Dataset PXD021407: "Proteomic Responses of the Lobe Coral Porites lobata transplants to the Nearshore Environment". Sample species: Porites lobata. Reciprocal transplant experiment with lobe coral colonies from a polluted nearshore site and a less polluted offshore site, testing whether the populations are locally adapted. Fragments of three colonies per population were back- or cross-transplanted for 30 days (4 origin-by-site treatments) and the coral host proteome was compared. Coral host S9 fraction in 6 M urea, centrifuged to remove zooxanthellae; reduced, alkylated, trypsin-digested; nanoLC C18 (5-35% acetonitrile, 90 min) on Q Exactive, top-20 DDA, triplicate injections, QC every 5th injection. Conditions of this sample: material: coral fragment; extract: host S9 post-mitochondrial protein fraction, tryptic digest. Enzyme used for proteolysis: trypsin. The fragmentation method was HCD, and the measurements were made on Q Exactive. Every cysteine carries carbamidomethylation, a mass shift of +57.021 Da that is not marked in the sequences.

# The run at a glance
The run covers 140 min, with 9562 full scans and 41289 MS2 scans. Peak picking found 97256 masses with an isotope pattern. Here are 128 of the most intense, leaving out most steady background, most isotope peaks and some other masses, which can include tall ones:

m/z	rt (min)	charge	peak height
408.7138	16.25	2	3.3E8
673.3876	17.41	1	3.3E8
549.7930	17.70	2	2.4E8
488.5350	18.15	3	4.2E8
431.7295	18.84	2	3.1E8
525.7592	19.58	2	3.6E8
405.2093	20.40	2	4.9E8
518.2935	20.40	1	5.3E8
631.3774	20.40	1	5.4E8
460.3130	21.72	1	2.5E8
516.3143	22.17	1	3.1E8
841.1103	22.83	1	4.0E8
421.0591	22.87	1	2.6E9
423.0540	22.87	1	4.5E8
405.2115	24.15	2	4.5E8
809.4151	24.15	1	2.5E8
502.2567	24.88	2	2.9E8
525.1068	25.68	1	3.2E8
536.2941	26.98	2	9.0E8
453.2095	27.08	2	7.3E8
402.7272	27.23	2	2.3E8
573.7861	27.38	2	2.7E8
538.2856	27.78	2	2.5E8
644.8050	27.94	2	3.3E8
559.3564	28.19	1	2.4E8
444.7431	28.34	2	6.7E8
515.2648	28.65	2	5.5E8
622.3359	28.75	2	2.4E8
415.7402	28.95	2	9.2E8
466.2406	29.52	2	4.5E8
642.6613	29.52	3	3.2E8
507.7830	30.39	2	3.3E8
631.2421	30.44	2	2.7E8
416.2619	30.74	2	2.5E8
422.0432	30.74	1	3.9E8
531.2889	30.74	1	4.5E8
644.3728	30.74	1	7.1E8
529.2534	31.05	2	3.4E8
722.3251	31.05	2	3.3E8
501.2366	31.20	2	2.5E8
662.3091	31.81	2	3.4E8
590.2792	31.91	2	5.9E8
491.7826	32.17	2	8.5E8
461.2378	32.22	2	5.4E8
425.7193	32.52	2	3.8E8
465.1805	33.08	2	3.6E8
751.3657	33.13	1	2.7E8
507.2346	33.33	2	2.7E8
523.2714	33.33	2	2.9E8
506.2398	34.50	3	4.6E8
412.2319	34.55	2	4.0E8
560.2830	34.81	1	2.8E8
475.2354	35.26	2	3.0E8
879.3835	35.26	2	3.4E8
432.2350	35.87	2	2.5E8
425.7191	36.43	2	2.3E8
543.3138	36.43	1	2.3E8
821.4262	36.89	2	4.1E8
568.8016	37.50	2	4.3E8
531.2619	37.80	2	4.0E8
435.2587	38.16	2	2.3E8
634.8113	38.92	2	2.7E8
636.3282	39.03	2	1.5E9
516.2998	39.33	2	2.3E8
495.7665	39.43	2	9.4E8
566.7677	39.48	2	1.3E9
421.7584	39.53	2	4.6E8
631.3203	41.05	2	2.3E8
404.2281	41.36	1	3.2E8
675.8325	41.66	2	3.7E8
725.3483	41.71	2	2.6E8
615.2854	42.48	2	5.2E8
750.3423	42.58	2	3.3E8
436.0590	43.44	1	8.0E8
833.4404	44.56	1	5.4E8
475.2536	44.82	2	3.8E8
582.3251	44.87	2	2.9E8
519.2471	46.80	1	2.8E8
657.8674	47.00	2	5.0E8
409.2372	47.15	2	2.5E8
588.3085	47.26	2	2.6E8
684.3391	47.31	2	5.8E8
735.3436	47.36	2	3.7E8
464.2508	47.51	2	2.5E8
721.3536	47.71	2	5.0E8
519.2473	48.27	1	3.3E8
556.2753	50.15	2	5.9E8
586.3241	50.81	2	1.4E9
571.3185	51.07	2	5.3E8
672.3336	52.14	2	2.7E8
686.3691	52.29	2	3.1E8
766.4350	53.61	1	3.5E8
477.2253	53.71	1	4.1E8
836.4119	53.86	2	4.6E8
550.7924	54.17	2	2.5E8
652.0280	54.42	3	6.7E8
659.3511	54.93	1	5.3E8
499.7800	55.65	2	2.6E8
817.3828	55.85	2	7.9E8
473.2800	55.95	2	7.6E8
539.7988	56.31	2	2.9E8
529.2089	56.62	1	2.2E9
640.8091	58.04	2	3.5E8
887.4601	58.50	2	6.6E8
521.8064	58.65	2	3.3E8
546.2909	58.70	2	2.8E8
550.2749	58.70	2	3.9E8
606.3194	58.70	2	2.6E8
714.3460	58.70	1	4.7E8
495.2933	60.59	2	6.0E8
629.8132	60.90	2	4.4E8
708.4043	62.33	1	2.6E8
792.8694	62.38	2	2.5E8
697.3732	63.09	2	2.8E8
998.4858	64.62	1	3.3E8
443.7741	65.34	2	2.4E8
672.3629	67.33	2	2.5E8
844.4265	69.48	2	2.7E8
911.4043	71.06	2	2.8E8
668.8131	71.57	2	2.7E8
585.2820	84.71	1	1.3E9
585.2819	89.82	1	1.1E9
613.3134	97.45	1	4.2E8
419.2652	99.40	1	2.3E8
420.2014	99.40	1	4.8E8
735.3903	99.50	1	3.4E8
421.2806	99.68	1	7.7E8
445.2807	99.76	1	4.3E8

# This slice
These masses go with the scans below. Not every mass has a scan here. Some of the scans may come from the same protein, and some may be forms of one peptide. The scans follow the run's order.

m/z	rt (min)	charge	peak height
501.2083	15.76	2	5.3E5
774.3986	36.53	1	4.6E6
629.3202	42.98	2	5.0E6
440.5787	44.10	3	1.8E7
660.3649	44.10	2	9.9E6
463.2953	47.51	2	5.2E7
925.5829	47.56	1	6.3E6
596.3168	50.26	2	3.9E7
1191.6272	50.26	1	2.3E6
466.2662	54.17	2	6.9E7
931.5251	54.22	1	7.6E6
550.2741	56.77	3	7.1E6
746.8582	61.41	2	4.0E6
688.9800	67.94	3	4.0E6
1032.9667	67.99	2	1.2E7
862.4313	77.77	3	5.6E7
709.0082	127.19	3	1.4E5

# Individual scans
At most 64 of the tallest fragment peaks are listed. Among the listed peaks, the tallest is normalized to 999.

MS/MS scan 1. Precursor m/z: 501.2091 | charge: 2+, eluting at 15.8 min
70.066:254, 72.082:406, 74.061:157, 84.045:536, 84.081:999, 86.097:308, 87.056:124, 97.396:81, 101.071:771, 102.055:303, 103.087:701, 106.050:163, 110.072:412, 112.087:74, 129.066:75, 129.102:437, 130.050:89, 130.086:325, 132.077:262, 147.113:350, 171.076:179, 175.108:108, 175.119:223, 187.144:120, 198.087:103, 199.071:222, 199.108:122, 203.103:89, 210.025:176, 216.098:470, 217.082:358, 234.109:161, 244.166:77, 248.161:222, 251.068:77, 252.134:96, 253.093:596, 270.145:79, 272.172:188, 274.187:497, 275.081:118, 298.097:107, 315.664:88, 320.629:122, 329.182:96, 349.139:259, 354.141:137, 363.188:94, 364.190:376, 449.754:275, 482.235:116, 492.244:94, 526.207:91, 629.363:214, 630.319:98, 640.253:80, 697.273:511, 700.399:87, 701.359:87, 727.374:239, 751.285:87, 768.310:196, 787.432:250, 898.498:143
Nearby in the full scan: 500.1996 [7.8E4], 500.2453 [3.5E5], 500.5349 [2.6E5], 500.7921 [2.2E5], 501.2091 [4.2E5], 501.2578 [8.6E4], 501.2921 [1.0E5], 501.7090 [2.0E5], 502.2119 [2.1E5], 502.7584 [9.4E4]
Sequences that fit: {"HCLDNGAQS": 0.99}
Interpreted peaks:
imm(Q-NH3)	84.045
imm(L/I)	86.097
imm(N)	87.056
imm(Q)	101.071
y1	106.050
imm(H)	110.072
y2-H2O	216.098
y2-NH3	217.082
y2	234.109
b2	298.097
b5++	320.629
b6++	349.139
b4	526.207
b5	640.253
b6	697.273
b7-NH3	751.285
b7	768.310

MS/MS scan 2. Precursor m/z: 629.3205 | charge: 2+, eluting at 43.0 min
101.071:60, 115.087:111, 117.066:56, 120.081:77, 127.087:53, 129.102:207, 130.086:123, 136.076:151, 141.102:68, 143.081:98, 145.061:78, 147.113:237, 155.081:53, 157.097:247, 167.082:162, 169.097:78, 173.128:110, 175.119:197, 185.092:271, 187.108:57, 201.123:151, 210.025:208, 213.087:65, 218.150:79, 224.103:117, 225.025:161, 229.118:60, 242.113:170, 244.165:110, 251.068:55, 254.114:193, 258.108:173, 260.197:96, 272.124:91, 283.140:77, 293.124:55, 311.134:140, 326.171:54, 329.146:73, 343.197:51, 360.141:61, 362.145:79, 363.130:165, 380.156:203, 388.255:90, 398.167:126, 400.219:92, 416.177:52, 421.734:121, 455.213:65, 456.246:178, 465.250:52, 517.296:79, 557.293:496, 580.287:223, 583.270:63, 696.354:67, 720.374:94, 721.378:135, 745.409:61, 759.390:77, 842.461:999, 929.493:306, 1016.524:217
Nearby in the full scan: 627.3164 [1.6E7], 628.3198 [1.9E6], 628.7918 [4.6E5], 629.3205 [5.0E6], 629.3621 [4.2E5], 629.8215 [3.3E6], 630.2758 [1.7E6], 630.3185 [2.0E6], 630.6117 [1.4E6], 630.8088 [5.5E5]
Sequences that fit: {"SGPSSPDLEQLK": 0.99}
Interpreted peaks:
imm(Q)	101.071
a2	117.066
int(GP-CO)	127.087
y1-H2O	129.102
y1-NH3	130.086
b2	145.061
y1	147.113
int(GP)	155.081
int(PS-CO)	157.097
int(PS-H2O)	167.082
int(PS)	185.092
int(DL-CO)	201.123
int(PD)	213.087
b3-H2O	224.103
int(DL)	229.118
b3	242.113
int(PSS-H2O)	254.114
int(EQ)	258.108
y2	260.197
int(PSS)	272.124
b4-H2O	311.134
int(PDL)	326.171
b4	329.146
y3	388.255
b5-H2O	398.167
b5	416.177
y7++	421.734
int(PDLE)	455.213
y8-H2O++	456.246
y8++	465.250
y4	517.296
y10++	557.293
int(PDLEQ)	583.270
int(PDLEQL)	696.354
y6	745.409
y7	842.461
y8	929.493
y9	1016.524

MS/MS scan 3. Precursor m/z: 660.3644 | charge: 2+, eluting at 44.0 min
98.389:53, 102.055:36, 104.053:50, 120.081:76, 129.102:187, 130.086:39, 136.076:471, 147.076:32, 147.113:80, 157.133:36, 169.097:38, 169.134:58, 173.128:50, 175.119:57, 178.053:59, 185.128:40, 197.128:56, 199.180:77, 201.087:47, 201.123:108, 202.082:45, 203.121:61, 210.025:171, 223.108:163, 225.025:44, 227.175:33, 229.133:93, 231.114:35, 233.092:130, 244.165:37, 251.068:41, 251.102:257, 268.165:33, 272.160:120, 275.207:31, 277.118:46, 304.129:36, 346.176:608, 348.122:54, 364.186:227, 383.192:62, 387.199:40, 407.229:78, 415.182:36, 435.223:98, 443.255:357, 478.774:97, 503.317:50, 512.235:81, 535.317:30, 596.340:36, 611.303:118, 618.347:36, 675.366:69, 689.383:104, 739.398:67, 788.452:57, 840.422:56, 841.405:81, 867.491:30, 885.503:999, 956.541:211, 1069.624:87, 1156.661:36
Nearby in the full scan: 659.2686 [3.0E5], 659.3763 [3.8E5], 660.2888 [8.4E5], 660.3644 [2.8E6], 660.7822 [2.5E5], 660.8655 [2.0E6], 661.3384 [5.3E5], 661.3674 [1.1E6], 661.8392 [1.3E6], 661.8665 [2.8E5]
Sequences that fit: {"YSLAPVADEVKK": 0.99}
Interpreted peaks:
imm(E)	102.055
y1-H2O	129.102
y1-NH3	130.086
imm(Y)	136.076
y1	147.113
int(LA-CO)	157.133
int(AP)	169.097
int(PV-CO)	169.134
int(SL-CO)	173.128
int(LA)	185.128
int(PV)	197.128
int(SL)	201.123
a2	223.108
b2-H2O	233.092
b2	251.102
int(APV)	268.165
int(SLA)	272.160
y2	275.207
b3-H2O	346.176
b3	364.186
int(PVAD)	383.192
a4	407.229
int(VADE)	415.182
b4	435.223
y8++	443.255
y9++	478.774
y4	503.317
int(PVADE)	512.235
y10++	535.317
int(PVADEV)	611.303
y5	618.347
y6	689.383
y7	788.452
y8-H2O	867.491
y8	885.503
y9	956.541
y10	1069.624
y11	1156.661

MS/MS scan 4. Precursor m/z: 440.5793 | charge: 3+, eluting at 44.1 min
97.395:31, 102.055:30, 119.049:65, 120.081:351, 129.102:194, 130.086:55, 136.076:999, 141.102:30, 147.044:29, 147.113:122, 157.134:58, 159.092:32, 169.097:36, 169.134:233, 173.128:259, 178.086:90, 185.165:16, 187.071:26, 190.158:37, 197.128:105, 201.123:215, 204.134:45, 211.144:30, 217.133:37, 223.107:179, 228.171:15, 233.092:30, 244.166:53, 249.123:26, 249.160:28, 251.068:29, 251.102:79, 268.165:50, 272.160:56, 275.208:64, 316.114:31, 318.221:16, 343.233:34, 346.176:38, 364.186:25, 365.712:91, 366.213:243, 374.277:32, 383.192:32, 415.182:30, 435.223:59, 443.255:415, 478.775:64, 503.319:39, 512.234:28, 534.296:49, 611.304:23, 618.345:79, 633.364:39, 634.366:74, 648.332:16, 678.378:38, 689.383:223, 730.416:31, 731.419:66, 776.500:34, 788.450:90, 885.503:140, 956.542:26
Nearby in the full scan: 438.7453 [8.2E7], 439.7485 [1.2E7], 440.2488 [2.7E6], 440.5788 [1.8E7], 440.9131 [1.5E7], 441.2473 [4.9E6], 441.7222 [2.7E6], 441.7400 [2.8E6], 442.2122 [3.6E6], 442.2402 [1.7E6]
The same neutral mass as scan 3, at another charge and at about the same time. Recurring here: scan 3's y4, y5, y6, y7, y8, y8++, y9 and y9++.
Sequences that fit: {"YSLAPVADEVKK": 0.99}
Interpreted peaks:
imm(E)	102.055
y1-H2O	129.102
y1-NH3	130.086
imm(Y)	136.076
int(AP-CO)	141.102
y1	147.113
int(AP)	169.097
int(PV-CO)	169.134
int(SL-CO)	173.128
int(AD)	187.071
int(PV)	197.128
int(SL)	201.123
a2	223.107
int(VK)	228.171
b2-H2O	233.092
b2	251.102
int(APV)	268.165
int(SLA)	272.160
y2	275.208
int(ADE)	316.114
b3-H2O	346.176
b3	364.186
y3	374.277
int(PVAD)	383.192
int(VADE)	415.182
b4	435.223
y8++	443.255
y9++	478.775
y4	503.319
int(PVADE)	512.234
int(PVADEV)	611.304
y5	618.345
y6	689.383
y7	788.450
y8	885.503
y9	956.542

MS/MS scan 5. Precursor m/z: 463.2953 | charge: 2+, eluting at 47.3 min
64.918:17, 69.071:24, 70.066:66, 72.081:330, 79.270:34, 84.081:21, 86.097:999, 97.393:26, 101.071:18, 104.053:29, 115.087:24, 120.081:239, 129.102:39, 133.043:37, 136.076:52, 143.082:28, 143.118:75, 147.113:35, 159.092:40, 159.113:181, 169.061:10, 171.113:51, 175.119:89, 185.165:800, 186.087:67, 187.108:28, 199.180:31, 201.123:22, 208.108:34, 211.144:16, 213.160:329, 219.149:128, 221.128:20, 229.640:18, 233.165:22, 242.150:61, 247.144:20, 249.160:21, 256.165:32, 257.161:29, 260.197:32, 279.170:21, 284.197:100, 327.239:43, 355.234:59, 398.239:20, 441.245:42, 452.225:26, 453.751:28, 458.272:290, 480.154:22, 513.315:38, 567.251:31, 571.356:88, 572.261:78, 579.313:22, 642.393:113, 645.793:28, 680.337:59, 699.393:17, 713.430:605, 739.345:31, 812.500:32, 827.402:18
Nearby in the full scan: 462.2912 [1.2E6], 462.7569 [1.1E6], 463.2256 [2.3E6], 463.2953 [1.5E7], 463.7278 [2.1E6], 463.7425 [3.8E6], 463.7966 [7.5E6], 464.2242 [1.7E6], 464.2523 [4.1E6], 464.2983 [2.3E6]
Sequences that fit: {"IVAALPSVR": 0.99}
Interpreted peaks:
imm(P)	70.066
imm(V)	72.081
imm(L/I)	86.097
int(AA-CO)	115.087
int(AA)	143.082
int(VA-CO)	143.118
int(SV-CO)	159.113
int(VA)	171.113
y1	175.119
a2	185.165
int(SV)	187.108
int(LP)	211.144
b2	213.160
y4-NH3++	221.128
y4++	229.640
int(VAA)	242.150
int(AAL)	256.165
y2-NH3	257.161
b3	284.197
a4	327.239
b4	355.234
y8-NH3++	398.239
y4-NH3	441.245
y4	458.272
y5	571.356
y6	642.393
y7	713.430
y8	812.500

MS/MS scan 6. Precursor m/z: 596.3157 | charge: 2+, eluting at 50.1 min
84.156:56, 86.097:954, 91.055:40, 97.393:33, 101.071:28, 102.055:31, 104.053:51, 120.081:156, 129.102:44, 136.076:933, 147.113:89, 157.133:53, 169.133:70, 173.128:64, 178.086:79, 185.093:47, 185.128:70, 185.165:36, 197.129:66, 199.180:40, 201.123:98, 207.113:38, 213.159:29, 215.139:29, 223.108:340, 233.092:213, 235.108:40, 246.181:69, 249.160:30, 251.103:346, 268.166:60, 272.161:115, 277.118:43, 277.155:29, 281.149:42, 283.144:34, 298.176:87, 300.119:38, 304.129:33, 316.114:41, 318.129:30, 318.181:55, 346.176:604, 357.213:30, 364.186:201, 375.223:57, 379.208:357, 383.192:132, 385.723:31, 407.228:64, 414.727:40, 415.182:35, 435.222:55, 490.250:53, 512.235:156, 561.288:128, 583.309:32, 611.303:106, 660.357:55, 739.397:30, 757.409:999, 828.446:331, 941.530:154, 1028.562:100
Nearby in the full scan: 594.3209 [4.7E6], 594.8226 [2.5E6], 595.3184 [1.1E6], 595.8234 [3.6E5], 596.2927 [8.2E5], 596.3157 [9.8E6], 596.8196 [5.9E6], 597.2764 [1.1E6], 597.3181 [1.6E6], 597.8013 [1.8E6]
Relative to scan 3, the neutral mass is about 128.10 Da lighter. Recurring here: that scan's b2, b3, b4 and y1. Shifted by that mass: that scan's y4 to 375.223 (y3 here), y5 to 490.250 (y4 here), y6 to 561.288 (y5 here), y7 to 660.357 (y6 here), y8 to 757.409 (y7 here).
Sequences that fit: {"YSLAPVADEVK": 0.99}
Interpreted peaks:
imm(L/I)	86.097
imm(E)	102.055
y1-H2O	129.102
imm(Y)	136.076
y1	147.113
int(LA-CO)	157.133
int(PV-CO)	169.133
int(SL-CO)	173.128
int(LA)	185.128
int(PV)	197.129
int(SL)	201.123
a2	223.108
b2-H2O	233.092
y2	246.181
b2	251.103
int(APV)	268.166
int(SLA)	272.161
y5++	281.149
int(ADE)	316.114
b3-H2O	346.176
y3-H2O	357.213
b3	364.186
y3	375.223
y7++	379.208
int(PVAD)	383.192
a4	407.228
y8++	414.727
int(VADE)	415.182
b4	435.222
y4	490.250
int(PVADE)	512.235
y5	561.288
int(PVADEV)	611.303
y6	660.357
y7-H2O	739.397
y7	757.409
y8	828.446
y9	941.530
y10	1028.562

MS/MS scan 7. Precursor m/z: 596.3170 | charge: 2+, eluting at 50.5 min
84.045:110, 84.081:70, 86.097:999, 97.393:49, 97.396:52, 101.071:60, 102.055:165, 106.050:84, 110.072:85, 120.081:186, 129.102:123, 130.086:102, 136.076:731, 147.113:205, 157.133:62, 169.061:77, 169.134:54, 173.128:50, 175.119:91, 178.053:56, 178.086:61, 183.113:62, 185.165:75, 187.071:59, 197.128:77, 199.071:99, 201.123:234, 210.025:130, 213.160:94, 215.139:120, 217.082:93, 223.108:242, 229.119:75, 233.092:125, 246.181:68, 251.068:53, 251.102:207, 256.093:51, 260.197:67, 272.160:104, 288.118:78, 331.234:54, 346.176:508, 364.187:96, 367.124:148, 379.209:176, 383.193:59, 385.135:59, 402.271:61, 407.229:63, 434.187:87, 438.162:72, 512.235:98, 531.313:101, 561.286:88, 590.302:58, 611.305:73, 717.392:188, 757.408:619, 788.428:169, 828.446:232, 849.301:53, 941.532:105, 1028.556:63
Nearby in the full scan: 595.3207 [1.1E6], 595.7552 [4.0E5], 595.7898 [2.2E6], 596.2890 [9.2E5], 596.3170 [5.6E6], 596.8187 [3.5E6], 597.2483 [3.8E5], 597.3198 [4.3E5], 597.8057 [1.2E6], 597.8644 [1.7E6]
The same precursor as scan 6 and at about the same time. Shared peaks include that scan's y1, y2, y5, y7, y7++, y8, y9 and y10.
Sequences that fit: {"YSLAPVADEVK": 0.99}
Interpreted peaks:
imm(E-H2O)	84.045
imm(K-NH3)	84.081
imm(L/I)	86.097
imm(E)	102.055
y1-H2O	129.102
y1-NH3	130.086
imm(Y)	136.076
y1	147.113
int(PV-CO)	169.134
int(SL-CO)	173.128
int(SL-H2O)	183.113
int(AD)	187.071
int(PV)	197.128
int(SL)	201.123
a2	223.108
int(EV)	229.119
b2-H2O	233.092
y2	246.181
b2	251.102
int(SLA)	272.160
b3-H2O	346.176
b3	364.187
y7++	379.209
int(PVAD)	383.193
int(PVADE)	512.235
y5	561.286
int(PVADEV)	611.305
y7	757.408
y8	828.446
y9	941.532
y10	1028.556

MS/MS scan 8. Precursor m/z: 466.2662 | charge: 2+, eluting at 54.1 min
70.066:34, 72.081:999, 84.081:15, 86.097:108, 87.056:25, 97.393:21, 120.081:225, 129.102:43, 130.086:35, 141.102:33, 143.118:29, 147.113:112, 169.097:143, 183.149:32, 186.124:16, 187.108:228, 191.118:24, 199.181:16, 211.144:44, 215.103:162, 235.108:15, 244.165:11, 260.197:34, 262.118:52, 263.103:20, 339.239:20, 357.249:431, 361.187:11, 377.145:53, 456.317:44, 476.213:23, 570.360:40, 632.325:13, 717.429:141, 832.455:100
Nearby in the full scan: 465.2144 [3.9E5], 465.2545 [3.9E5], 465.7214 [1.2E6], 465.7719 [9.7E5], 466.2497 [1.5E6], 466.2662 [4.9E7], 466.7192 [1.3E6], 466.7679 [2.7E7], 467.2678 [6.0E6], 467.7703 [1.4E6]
Sequences that fit: {"VDFNVPLK": 0.99}
Interpreted peaks:
imm(P)	70.066
imm(V)	72.081
imm(K-NH3)	84.081
imm(L/I)	86.097
imm(N)	87.056
imm(F)	120.081
y1-H2O	129.102
y1-NH3	130.086
y1	147.113
int(PL-CO)	183.149
a2	187.108
int(PL)	211.144
b2	215.103
int(DF-CO)	235.108
y2	260.197
int(FN)	262.118
int(DF)	263.103
y3-H2O	339.239
y3	357.249
int(FNV)	361.187
int(DFN)	377.145
y4	456.317
b4	476.213
y5	570.360
y6	717.429
y7	832.455

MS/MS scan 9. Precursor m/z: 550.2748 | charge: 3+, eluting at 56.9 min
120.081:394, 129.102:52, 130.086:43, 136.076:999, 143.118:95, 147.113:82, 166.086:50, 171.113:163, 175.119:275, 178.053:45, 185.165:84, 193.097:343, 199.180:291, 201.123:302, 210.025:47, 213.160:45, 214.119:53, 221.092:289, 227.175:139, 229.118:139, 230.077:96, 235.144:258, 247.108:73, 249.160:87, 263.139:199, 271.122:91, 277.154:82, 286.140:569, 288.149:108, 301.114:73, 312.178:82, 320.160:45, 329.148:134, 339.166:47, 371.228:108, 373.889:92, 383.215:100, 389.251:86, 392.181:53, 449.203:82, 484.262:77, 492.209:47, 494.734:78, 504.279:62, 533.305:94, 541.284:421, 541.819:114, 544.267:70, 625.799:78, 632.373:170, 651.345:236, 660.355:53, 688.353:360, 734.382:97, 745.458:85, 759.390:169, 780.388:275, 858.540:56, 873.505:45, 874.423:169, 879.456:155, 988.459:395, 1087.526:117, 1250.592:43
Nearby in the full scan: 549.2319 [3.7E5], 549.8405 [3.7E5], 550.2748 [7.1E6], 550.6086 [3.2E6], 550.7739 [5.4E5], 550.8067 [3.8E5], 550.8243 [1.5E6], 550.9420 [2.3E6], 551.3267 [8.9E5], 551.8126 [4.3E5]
Sequences that fit: {"LGDIYVNDAFGTAHR": 0.99}
Interpreted peaks:
imm(F)	120.081
imm(Y)	136.076
a2	143.118
b2	171.113
y1	175.119
int(DI-CO)	201.123
int(VN)	214.119
int(DI)	229.118
int(ND)	230.077
int(YV-CO)	235.144
int(IY-CO)	249.160
int(YV)	263.139
int(IY)	277.154
b3	286.140
int(NDA)	301.114
y2	312.178
int(VND)	329.148
y3	383.215
int(DIY)	392.181
int(GDIY)	449.203
y4	484.262
int(YVND)	492.209
y9++	494.734
y5	541.284
y10++	544.267
y11++	625.799
y6	688.353
y7	759.390
y8	874.423
y9	988.459
y10	1087.526
y11	1250.592

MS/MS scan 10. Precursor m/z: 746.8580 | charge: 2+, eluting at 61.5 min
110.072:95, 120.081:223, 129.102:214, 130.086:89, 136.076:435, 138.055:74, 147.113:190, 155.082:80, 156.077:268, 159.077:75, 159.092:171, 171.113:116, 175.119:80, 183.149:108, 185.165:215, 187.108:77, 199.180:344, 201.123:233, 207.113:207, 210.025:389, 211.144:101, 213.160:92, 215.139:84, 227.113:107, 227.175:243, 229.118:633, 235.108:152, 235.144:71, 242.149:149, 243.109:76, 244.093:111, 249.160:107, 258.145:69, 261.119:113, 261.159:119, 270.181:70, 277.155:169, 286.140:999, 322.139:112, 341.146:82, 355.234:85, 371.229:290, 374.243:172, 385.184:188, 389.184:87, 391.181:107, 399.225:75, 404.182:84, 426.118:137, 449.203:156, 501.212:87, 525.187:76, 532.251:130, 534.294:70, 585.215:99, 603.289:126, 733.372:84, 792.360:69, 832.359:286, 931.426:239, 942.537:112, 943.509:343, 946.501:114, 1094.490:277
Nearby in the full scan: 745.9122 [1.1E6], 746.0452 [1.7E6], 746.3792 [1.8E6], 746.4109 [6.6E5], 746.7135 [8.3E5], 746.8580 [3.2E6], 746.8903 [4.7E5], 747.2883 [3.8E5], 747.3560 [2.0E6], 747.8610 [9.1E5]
Compared with scan 9, the neutral mass is about 156.10 Da lighter. Recurring here: scan 9's b2 and b3. Shifted by that mass: that scan's y2 to 156.077 (y1 here), y3 to 227.113 (y2 here), y5 to 385.184 (y4 here), y6 to 532.251 (y5 here), y7 to 603.289 (y6 here).
Sequences that fit: {"LGDIYVNDAFGTAH": 0.99}
Interpreted peaks:
imm(H)	110.072
imm(F)	120.081
imm(Y)	136.076
y1	156.077
b2	171.113
y2	227.113
a3	258.145
b3	286.140
a4	371.229
y4	385.184
b4	399.225
int(GDIY)	449.203
y5	532.251
y6	603.289
y8	832.359
y9	931.426
y10	1094.490

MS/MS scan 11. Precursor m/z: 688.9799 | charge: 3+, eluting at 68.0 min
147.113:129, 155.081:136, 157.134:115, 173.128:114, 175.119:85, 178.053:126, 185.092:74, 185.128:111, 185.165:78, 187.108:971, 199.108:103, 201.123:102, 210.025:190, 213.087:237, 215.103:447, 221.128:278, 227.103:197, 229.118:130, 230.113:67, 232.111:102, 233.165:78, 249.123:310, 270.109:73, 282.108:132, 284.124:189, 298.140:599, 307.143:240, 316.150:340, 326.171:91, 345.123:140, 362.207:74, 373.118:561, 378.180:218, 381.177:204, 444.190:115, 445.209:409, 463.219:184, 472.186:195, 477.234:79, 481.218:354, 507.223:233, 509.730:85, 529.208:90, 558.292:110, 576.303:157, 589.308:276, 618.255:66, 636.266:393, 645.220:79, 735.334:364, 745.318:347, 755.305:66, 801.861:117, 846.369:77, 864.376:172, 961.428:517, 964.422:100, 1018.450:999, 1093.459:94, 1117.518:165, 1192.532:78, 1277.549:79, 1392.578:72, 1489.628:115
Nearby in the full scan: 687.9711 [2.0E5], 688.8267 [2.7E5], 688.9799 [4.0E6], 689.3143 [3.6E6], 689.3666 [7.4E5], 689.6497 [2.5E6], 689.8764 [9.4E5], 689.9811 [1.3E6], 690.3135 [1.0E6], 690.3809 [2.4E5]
Sequences that fit: {"DVTFLPDCVGPEVEEACK": 0.99}
Interpreted peaks:
y1	147.113
int(GP)	155.081
int(VT-CO)	173.128
int(PD-CO)	185.092
a2	187.108
int(PE-CO)	199.108
int(VT)	201.123
int(PD)	213.087
b2	215.103
int(TF-CO)	221.128
int(PE)	227.103
int(EV)	229.118
int(TF)	249.123
int(GPE)	284.124
b3-H2O	298.140
y2	307.143
b3	316.150
int(LPD)	326.171
int(TFL)	362.207
int(PDC)	373.118
y3	378.180
b4-H2O	445.209
b4	463.219
int(PDCV)	472.186
y8++	481.218
y4	507.223
y9++	509.730
int(PDCVG)	529.208
b5-H2O	558.292
b5	576.303
y5-H2O	618.255
y5	636.266
y6	735.334
y13++	745.318
y14++	801.861
y7-H2O	846.369
y7	864.376
y8	961.428
y9	1018.450
y10	1117.518
y11	1277.549
y12	1392.578
y13	1489.628

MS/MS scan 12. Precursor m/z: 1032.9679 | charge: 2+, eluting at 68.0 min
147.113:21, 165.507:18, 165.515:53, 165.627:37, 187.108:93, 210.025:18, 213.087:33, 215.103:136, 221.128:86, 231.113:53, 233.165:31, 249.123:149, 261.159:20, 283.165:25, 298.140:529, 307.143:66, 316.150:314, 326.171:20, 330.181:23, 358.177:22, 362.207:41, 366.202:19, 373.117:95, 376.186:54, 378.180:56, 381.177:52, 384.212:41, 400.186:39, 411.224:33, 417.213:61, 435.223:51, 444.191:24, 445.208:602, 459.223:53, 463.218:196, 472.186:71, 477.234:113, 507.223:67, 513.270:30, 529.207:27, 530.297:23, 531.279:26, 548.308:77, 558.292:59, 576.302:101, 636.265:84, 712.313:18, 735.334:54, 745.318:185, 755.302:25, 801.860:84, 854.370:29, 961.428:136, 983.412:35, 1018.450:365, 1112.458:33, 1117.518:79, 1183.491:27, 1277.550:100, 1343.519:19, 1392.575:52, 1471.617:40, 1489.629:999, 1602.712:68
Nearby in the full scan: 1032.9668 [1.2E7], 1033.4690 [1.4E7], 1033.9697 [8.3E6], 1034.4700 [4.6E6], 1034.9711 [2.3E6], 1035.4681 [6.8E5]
Same neutral mass as scan 11, at another charge and at about the same time. Shared peaks include that scan's y8, y9, y10, y11, y12, y13, y13++ and y14++.
Sequences that fit: {"DVTFLPDCVGPEVEEACK": 0.99}
Interpreted peaks:
y1	147.113
a2	187.108
int(PD)	213.087
b2	215.103
int(TF-CO)	221.128
int(TF-H2O)	231.113
int(FL-CO)	233.165
int(TF)	249.123
int(FL)	261.159
b3-H2O	298.140
y2	307.143
b3	316.150
int(LPD)	326.171
int(TFL)	362.207
int(PDC)	373.117
y3	378.180
a4	435.223
b4-H2O	445.208
b4	463.218
int(PDCV)	472.186
y4	507.223
int(PDCVG)	529.207
a5	548.308
b5-H2O	558.292
b5	576.302
y5	636.265
y6	735.334
y13++	745.318
y14++	801.860
y8	961.428
y9	1018.450
y10	1117.518
y11	1277.550
y12	1392.575
y13-H2O	1471.617
y13	1489.629
y14	1602.712

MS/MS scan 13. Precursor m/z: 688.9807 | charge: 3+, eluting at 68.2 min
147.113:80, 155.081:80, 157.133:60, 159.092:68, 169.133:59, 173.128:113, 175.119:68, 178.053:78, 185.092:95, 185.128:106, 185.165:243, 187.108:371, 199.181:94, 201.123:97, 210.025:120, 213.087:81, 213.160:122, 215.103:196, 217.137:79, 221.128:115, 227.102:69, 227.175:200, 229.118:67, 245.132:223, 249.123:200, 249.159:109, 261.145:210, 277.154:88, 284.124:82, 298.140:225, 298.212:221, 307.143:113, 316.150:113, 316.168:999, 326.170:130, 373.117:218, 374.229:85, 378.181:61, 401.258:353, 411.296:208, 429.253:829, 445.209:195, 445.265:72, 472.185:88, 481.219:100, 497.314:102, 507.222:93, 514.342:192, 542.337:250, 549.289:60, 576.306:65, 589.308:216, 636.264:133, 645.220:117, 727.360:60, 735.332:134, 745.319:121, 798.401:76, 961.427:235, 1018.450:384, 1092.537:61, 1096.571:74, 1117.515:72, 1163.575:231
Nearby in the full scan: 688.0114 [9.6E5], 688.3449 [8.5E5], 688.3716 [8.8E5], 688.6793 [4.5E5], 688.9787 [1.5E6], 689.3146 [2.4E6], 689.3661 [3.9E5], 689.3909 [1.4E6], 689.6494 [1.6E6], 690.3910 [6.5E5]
The same neutral mass as scan 12, at another charge and at about the same time. Recurring here: scan 12's y3, y4, y5, y6, y8, y9, y10 and y13++.
Sequences that fit: {"DVTFLPDCVGPEVEEACK": 0.99}
Interpreted peaks:
y1	147.113
a2	187.108
b2	215.103
int(GPE)	284.124
b3-H2O	298.140
y2	307.143
b3	316.150
int(LPD)	326.170
int(PDC)	373.117
y3	378.181
b4-H2O	445.209
int(PDCV)	472.185
y8++	481.219
y4	507.222
b5	576.306
y5	636.264
y6	735.332
y13++	745.319
y8	961.427
y9	1018.450
y10	1117.515

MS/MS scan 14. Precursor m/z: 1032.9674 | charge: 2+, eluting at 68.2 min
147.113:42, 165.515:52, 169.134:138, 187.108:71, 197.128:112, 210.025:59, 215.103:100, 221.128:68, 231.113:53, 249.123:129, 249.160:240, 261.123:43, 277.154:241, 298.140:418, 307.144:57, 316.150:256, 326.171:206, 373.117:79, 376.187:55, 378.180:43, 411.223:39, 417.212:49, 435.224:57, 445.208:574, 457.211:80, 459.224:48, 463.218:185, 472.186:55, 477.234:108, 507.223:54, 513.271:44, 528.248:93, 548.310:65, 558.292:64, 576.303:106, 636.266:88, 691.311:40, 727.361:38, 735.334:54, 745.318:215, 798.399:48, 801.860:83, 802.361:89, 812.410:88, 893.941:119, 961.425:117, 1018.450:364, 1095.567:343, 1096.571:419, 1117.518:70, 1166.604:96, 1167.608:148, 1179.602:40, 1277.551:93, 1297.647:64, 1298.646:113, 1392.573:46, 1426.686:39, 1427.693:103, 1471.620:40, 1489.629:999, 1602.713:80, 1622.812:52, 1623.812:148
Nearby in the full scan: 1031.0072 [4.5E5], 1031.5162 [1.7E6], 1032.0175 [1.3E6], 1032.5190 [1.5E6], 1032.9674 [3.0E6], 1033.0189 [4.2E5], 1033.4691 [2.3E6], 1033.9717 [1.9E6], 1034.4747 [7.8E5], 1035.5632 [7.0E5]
Same neutral mass as scan 13, at another charge and at about the same time. The peaks in common include scan 13's y3, y4, y5, y6, y8, y9, y10 and y13++.
Sequences that fit: {"DVTFLPDCVGPEVEEACK": 0.99}
Interpreted peaks:
y1	147.113
a2	187.108
b2	215.103
int(TF-CO)	221.128
int(TF-H2O)	231.113
int(TF)	249.123
b3-H2O	298.140
y2	307.144
b3	316.150
int(LPD)	326.171
int(PDC)	373.117
y3	378.180
a4	435.224
b4-H2O	445.208
b4	463.218
int(PDCV)	472.186
y4	507.223
a5	548.310
b5-H2O	558.292
b5	576.303
y5	636.266
y6	735.334
y13++	745.318
y14++	801.860
y14++ 13C	802.361
y8	961.425
y9	1018.450
y10	1117.518
y11	1277.551
y12	1392.573
y13-H2O	1471.620
y13	1489.629
y14	1602.713

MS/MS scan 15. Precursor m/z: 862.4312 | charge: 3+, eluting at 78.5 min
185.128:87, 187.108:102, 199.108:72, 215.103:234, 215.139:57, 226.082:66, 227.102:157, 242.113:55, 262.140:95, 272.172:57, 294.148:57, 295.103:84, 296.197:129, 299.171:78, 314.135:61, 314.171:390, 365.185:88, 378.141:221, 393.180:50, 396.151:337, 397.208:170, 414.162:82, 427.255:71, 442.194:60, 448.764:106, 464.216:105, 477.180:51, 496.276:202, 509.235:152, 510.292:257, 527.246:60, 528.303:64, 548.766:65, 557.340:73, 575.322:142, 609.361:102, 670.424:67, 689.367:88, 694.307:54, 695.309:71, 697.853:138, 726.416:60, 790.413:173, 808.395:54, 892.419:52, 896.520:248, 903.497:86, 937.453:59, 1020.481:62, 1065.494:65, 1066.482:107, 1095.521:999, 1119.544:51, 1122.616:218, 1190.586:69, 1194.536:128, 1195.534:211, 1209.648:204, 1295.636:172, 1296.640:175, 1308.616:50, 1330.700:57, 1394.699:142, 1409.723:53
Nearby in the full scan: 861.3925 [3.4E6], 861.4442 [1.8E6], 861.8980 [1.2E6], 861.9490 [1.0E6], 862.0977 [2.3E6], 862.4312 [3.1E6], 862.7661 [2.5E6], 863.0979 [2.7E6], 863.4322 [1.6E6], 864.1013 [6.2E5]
Sequences that fit: {"MDFTIDPSEQLVSPEPEISVVPR": 0.90}
Interpreted peaks:
y2	272.172
y8++	448.764
b4-H2O	477.180
y5	557.340
y6	670.424
y8	896.520
y10	1122.616
y11	1209.648
Looks chimeric with: AINPESGFFGVAPGSSYLTNPIAM[Oxidation]K (3+, m/z 862.10): b2 185.128, y2 294.148, b3 299.171, y3 365.185, y5 575.322, y6 689.367, y7 790.413, y8 903.497, b10 1020.481, b11 1119.544, b12 1190.586, y13 1394.699

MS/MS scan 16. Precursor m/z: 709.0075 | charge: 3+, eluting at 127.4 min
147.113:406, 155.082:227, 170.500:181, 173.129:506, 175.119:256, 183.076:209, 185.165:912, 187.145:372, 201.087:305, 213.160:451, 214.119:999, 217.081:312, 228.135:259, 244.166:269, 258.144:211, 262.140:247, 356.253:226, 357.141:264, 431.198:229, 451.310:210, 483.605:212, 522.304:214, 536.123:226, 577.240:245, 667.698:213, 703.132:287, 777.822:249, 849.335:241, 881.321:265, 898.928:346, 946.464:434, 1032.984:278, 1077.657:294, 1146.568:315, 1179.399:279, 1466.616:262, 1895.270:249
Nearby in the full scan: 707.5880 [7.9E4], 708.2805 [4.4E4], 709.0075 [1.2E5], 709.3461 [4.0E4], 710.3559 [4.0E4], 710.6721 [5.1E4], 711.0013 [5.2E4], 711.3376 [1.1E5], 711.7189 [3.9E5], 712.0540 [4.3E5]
Sequences that fit: no confident match

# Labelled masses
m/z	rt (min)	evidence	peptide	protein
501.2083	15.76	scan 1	HCLDNGAQS	Phosphoglycerate kinase (A0ABN8NYX7)
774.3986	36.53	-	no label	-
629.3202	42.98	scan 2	SGPSSPDLEQLK	PPM-type phosphatase domain-containing protein (A0ABN8QNX7)
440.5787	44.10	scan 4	YSLAPVADEVKK	Phosphoglycerate kinase (A0ABN8NYX7)
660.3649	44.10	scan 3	YSLAPVADEVKK	Phosphoglycerate kinase (A0ABN8NYX7)
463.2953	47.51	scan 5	IVAALPSVR	Phosphoglycerate kinase (A0ABN8NYX7)
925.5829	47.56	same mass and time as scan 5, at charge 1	IVAALPSVR	Phosphoglycerate kinase (A0ABN8NYX7)
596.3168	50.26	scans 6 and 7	YSLAPVADEVK	Phosphoglycerate kinase (A0ABN8NYX7)
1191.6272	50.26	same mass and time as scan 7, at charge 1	YSLAPVADEVK	Phosphoglycerate kinase (A0ABN8NYX7)
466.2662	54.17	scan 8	VDFNVPLK	Phosphoglycerate kinase (A0ABN8NYX7)
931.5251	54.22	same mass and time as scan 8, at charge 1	VDFNVPLK	Phosphoglycerate kinase (A0ABN8NYX7)
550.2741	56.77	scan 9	LGDIYVNDAFGTAHR	Phosphoglycerate kinase (A0ABN8NYX7)
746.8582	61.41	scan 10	LGDIYVNDAFGTAH	Phosphoglycerate kinase (A0ABN8NYX7)
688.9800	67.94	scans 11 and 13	DVTFLPDCVGPEVEEACK	Phosphoglycerate kinase (A0ABN8NYX7)
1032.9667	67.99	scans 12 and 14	DVTFLPDCVGPEVEEACK	Phosphoglycerate kinase (A0ABN8NYX7)
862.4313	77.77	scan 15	MDFTIDPSEQLVSPEPEISVVPR	PPM-type phosphatase domain-containing protein (A0ABN8QNX7)
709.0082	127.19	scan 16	no label	-

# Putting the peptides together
- Scans 1, 3, 4, 5, 6, 7, 8, 9, 10, 11, 12, 13 and 14: 8 peptides of Phosphoglycerate kinase (PLOB_00032916, A0ABN8NYX7). These scans cover residues 22-29, 39-56, 74-85, 90-107 and 155-169 of its 415 residues.
- Scans 2 and 15: 2 peptides of PPM-type phosphatase domain-containing protein (PLOB_00008713, A0ABN8QNX7). These scans cover residues 91-102 and 208-230 of its 393 residues.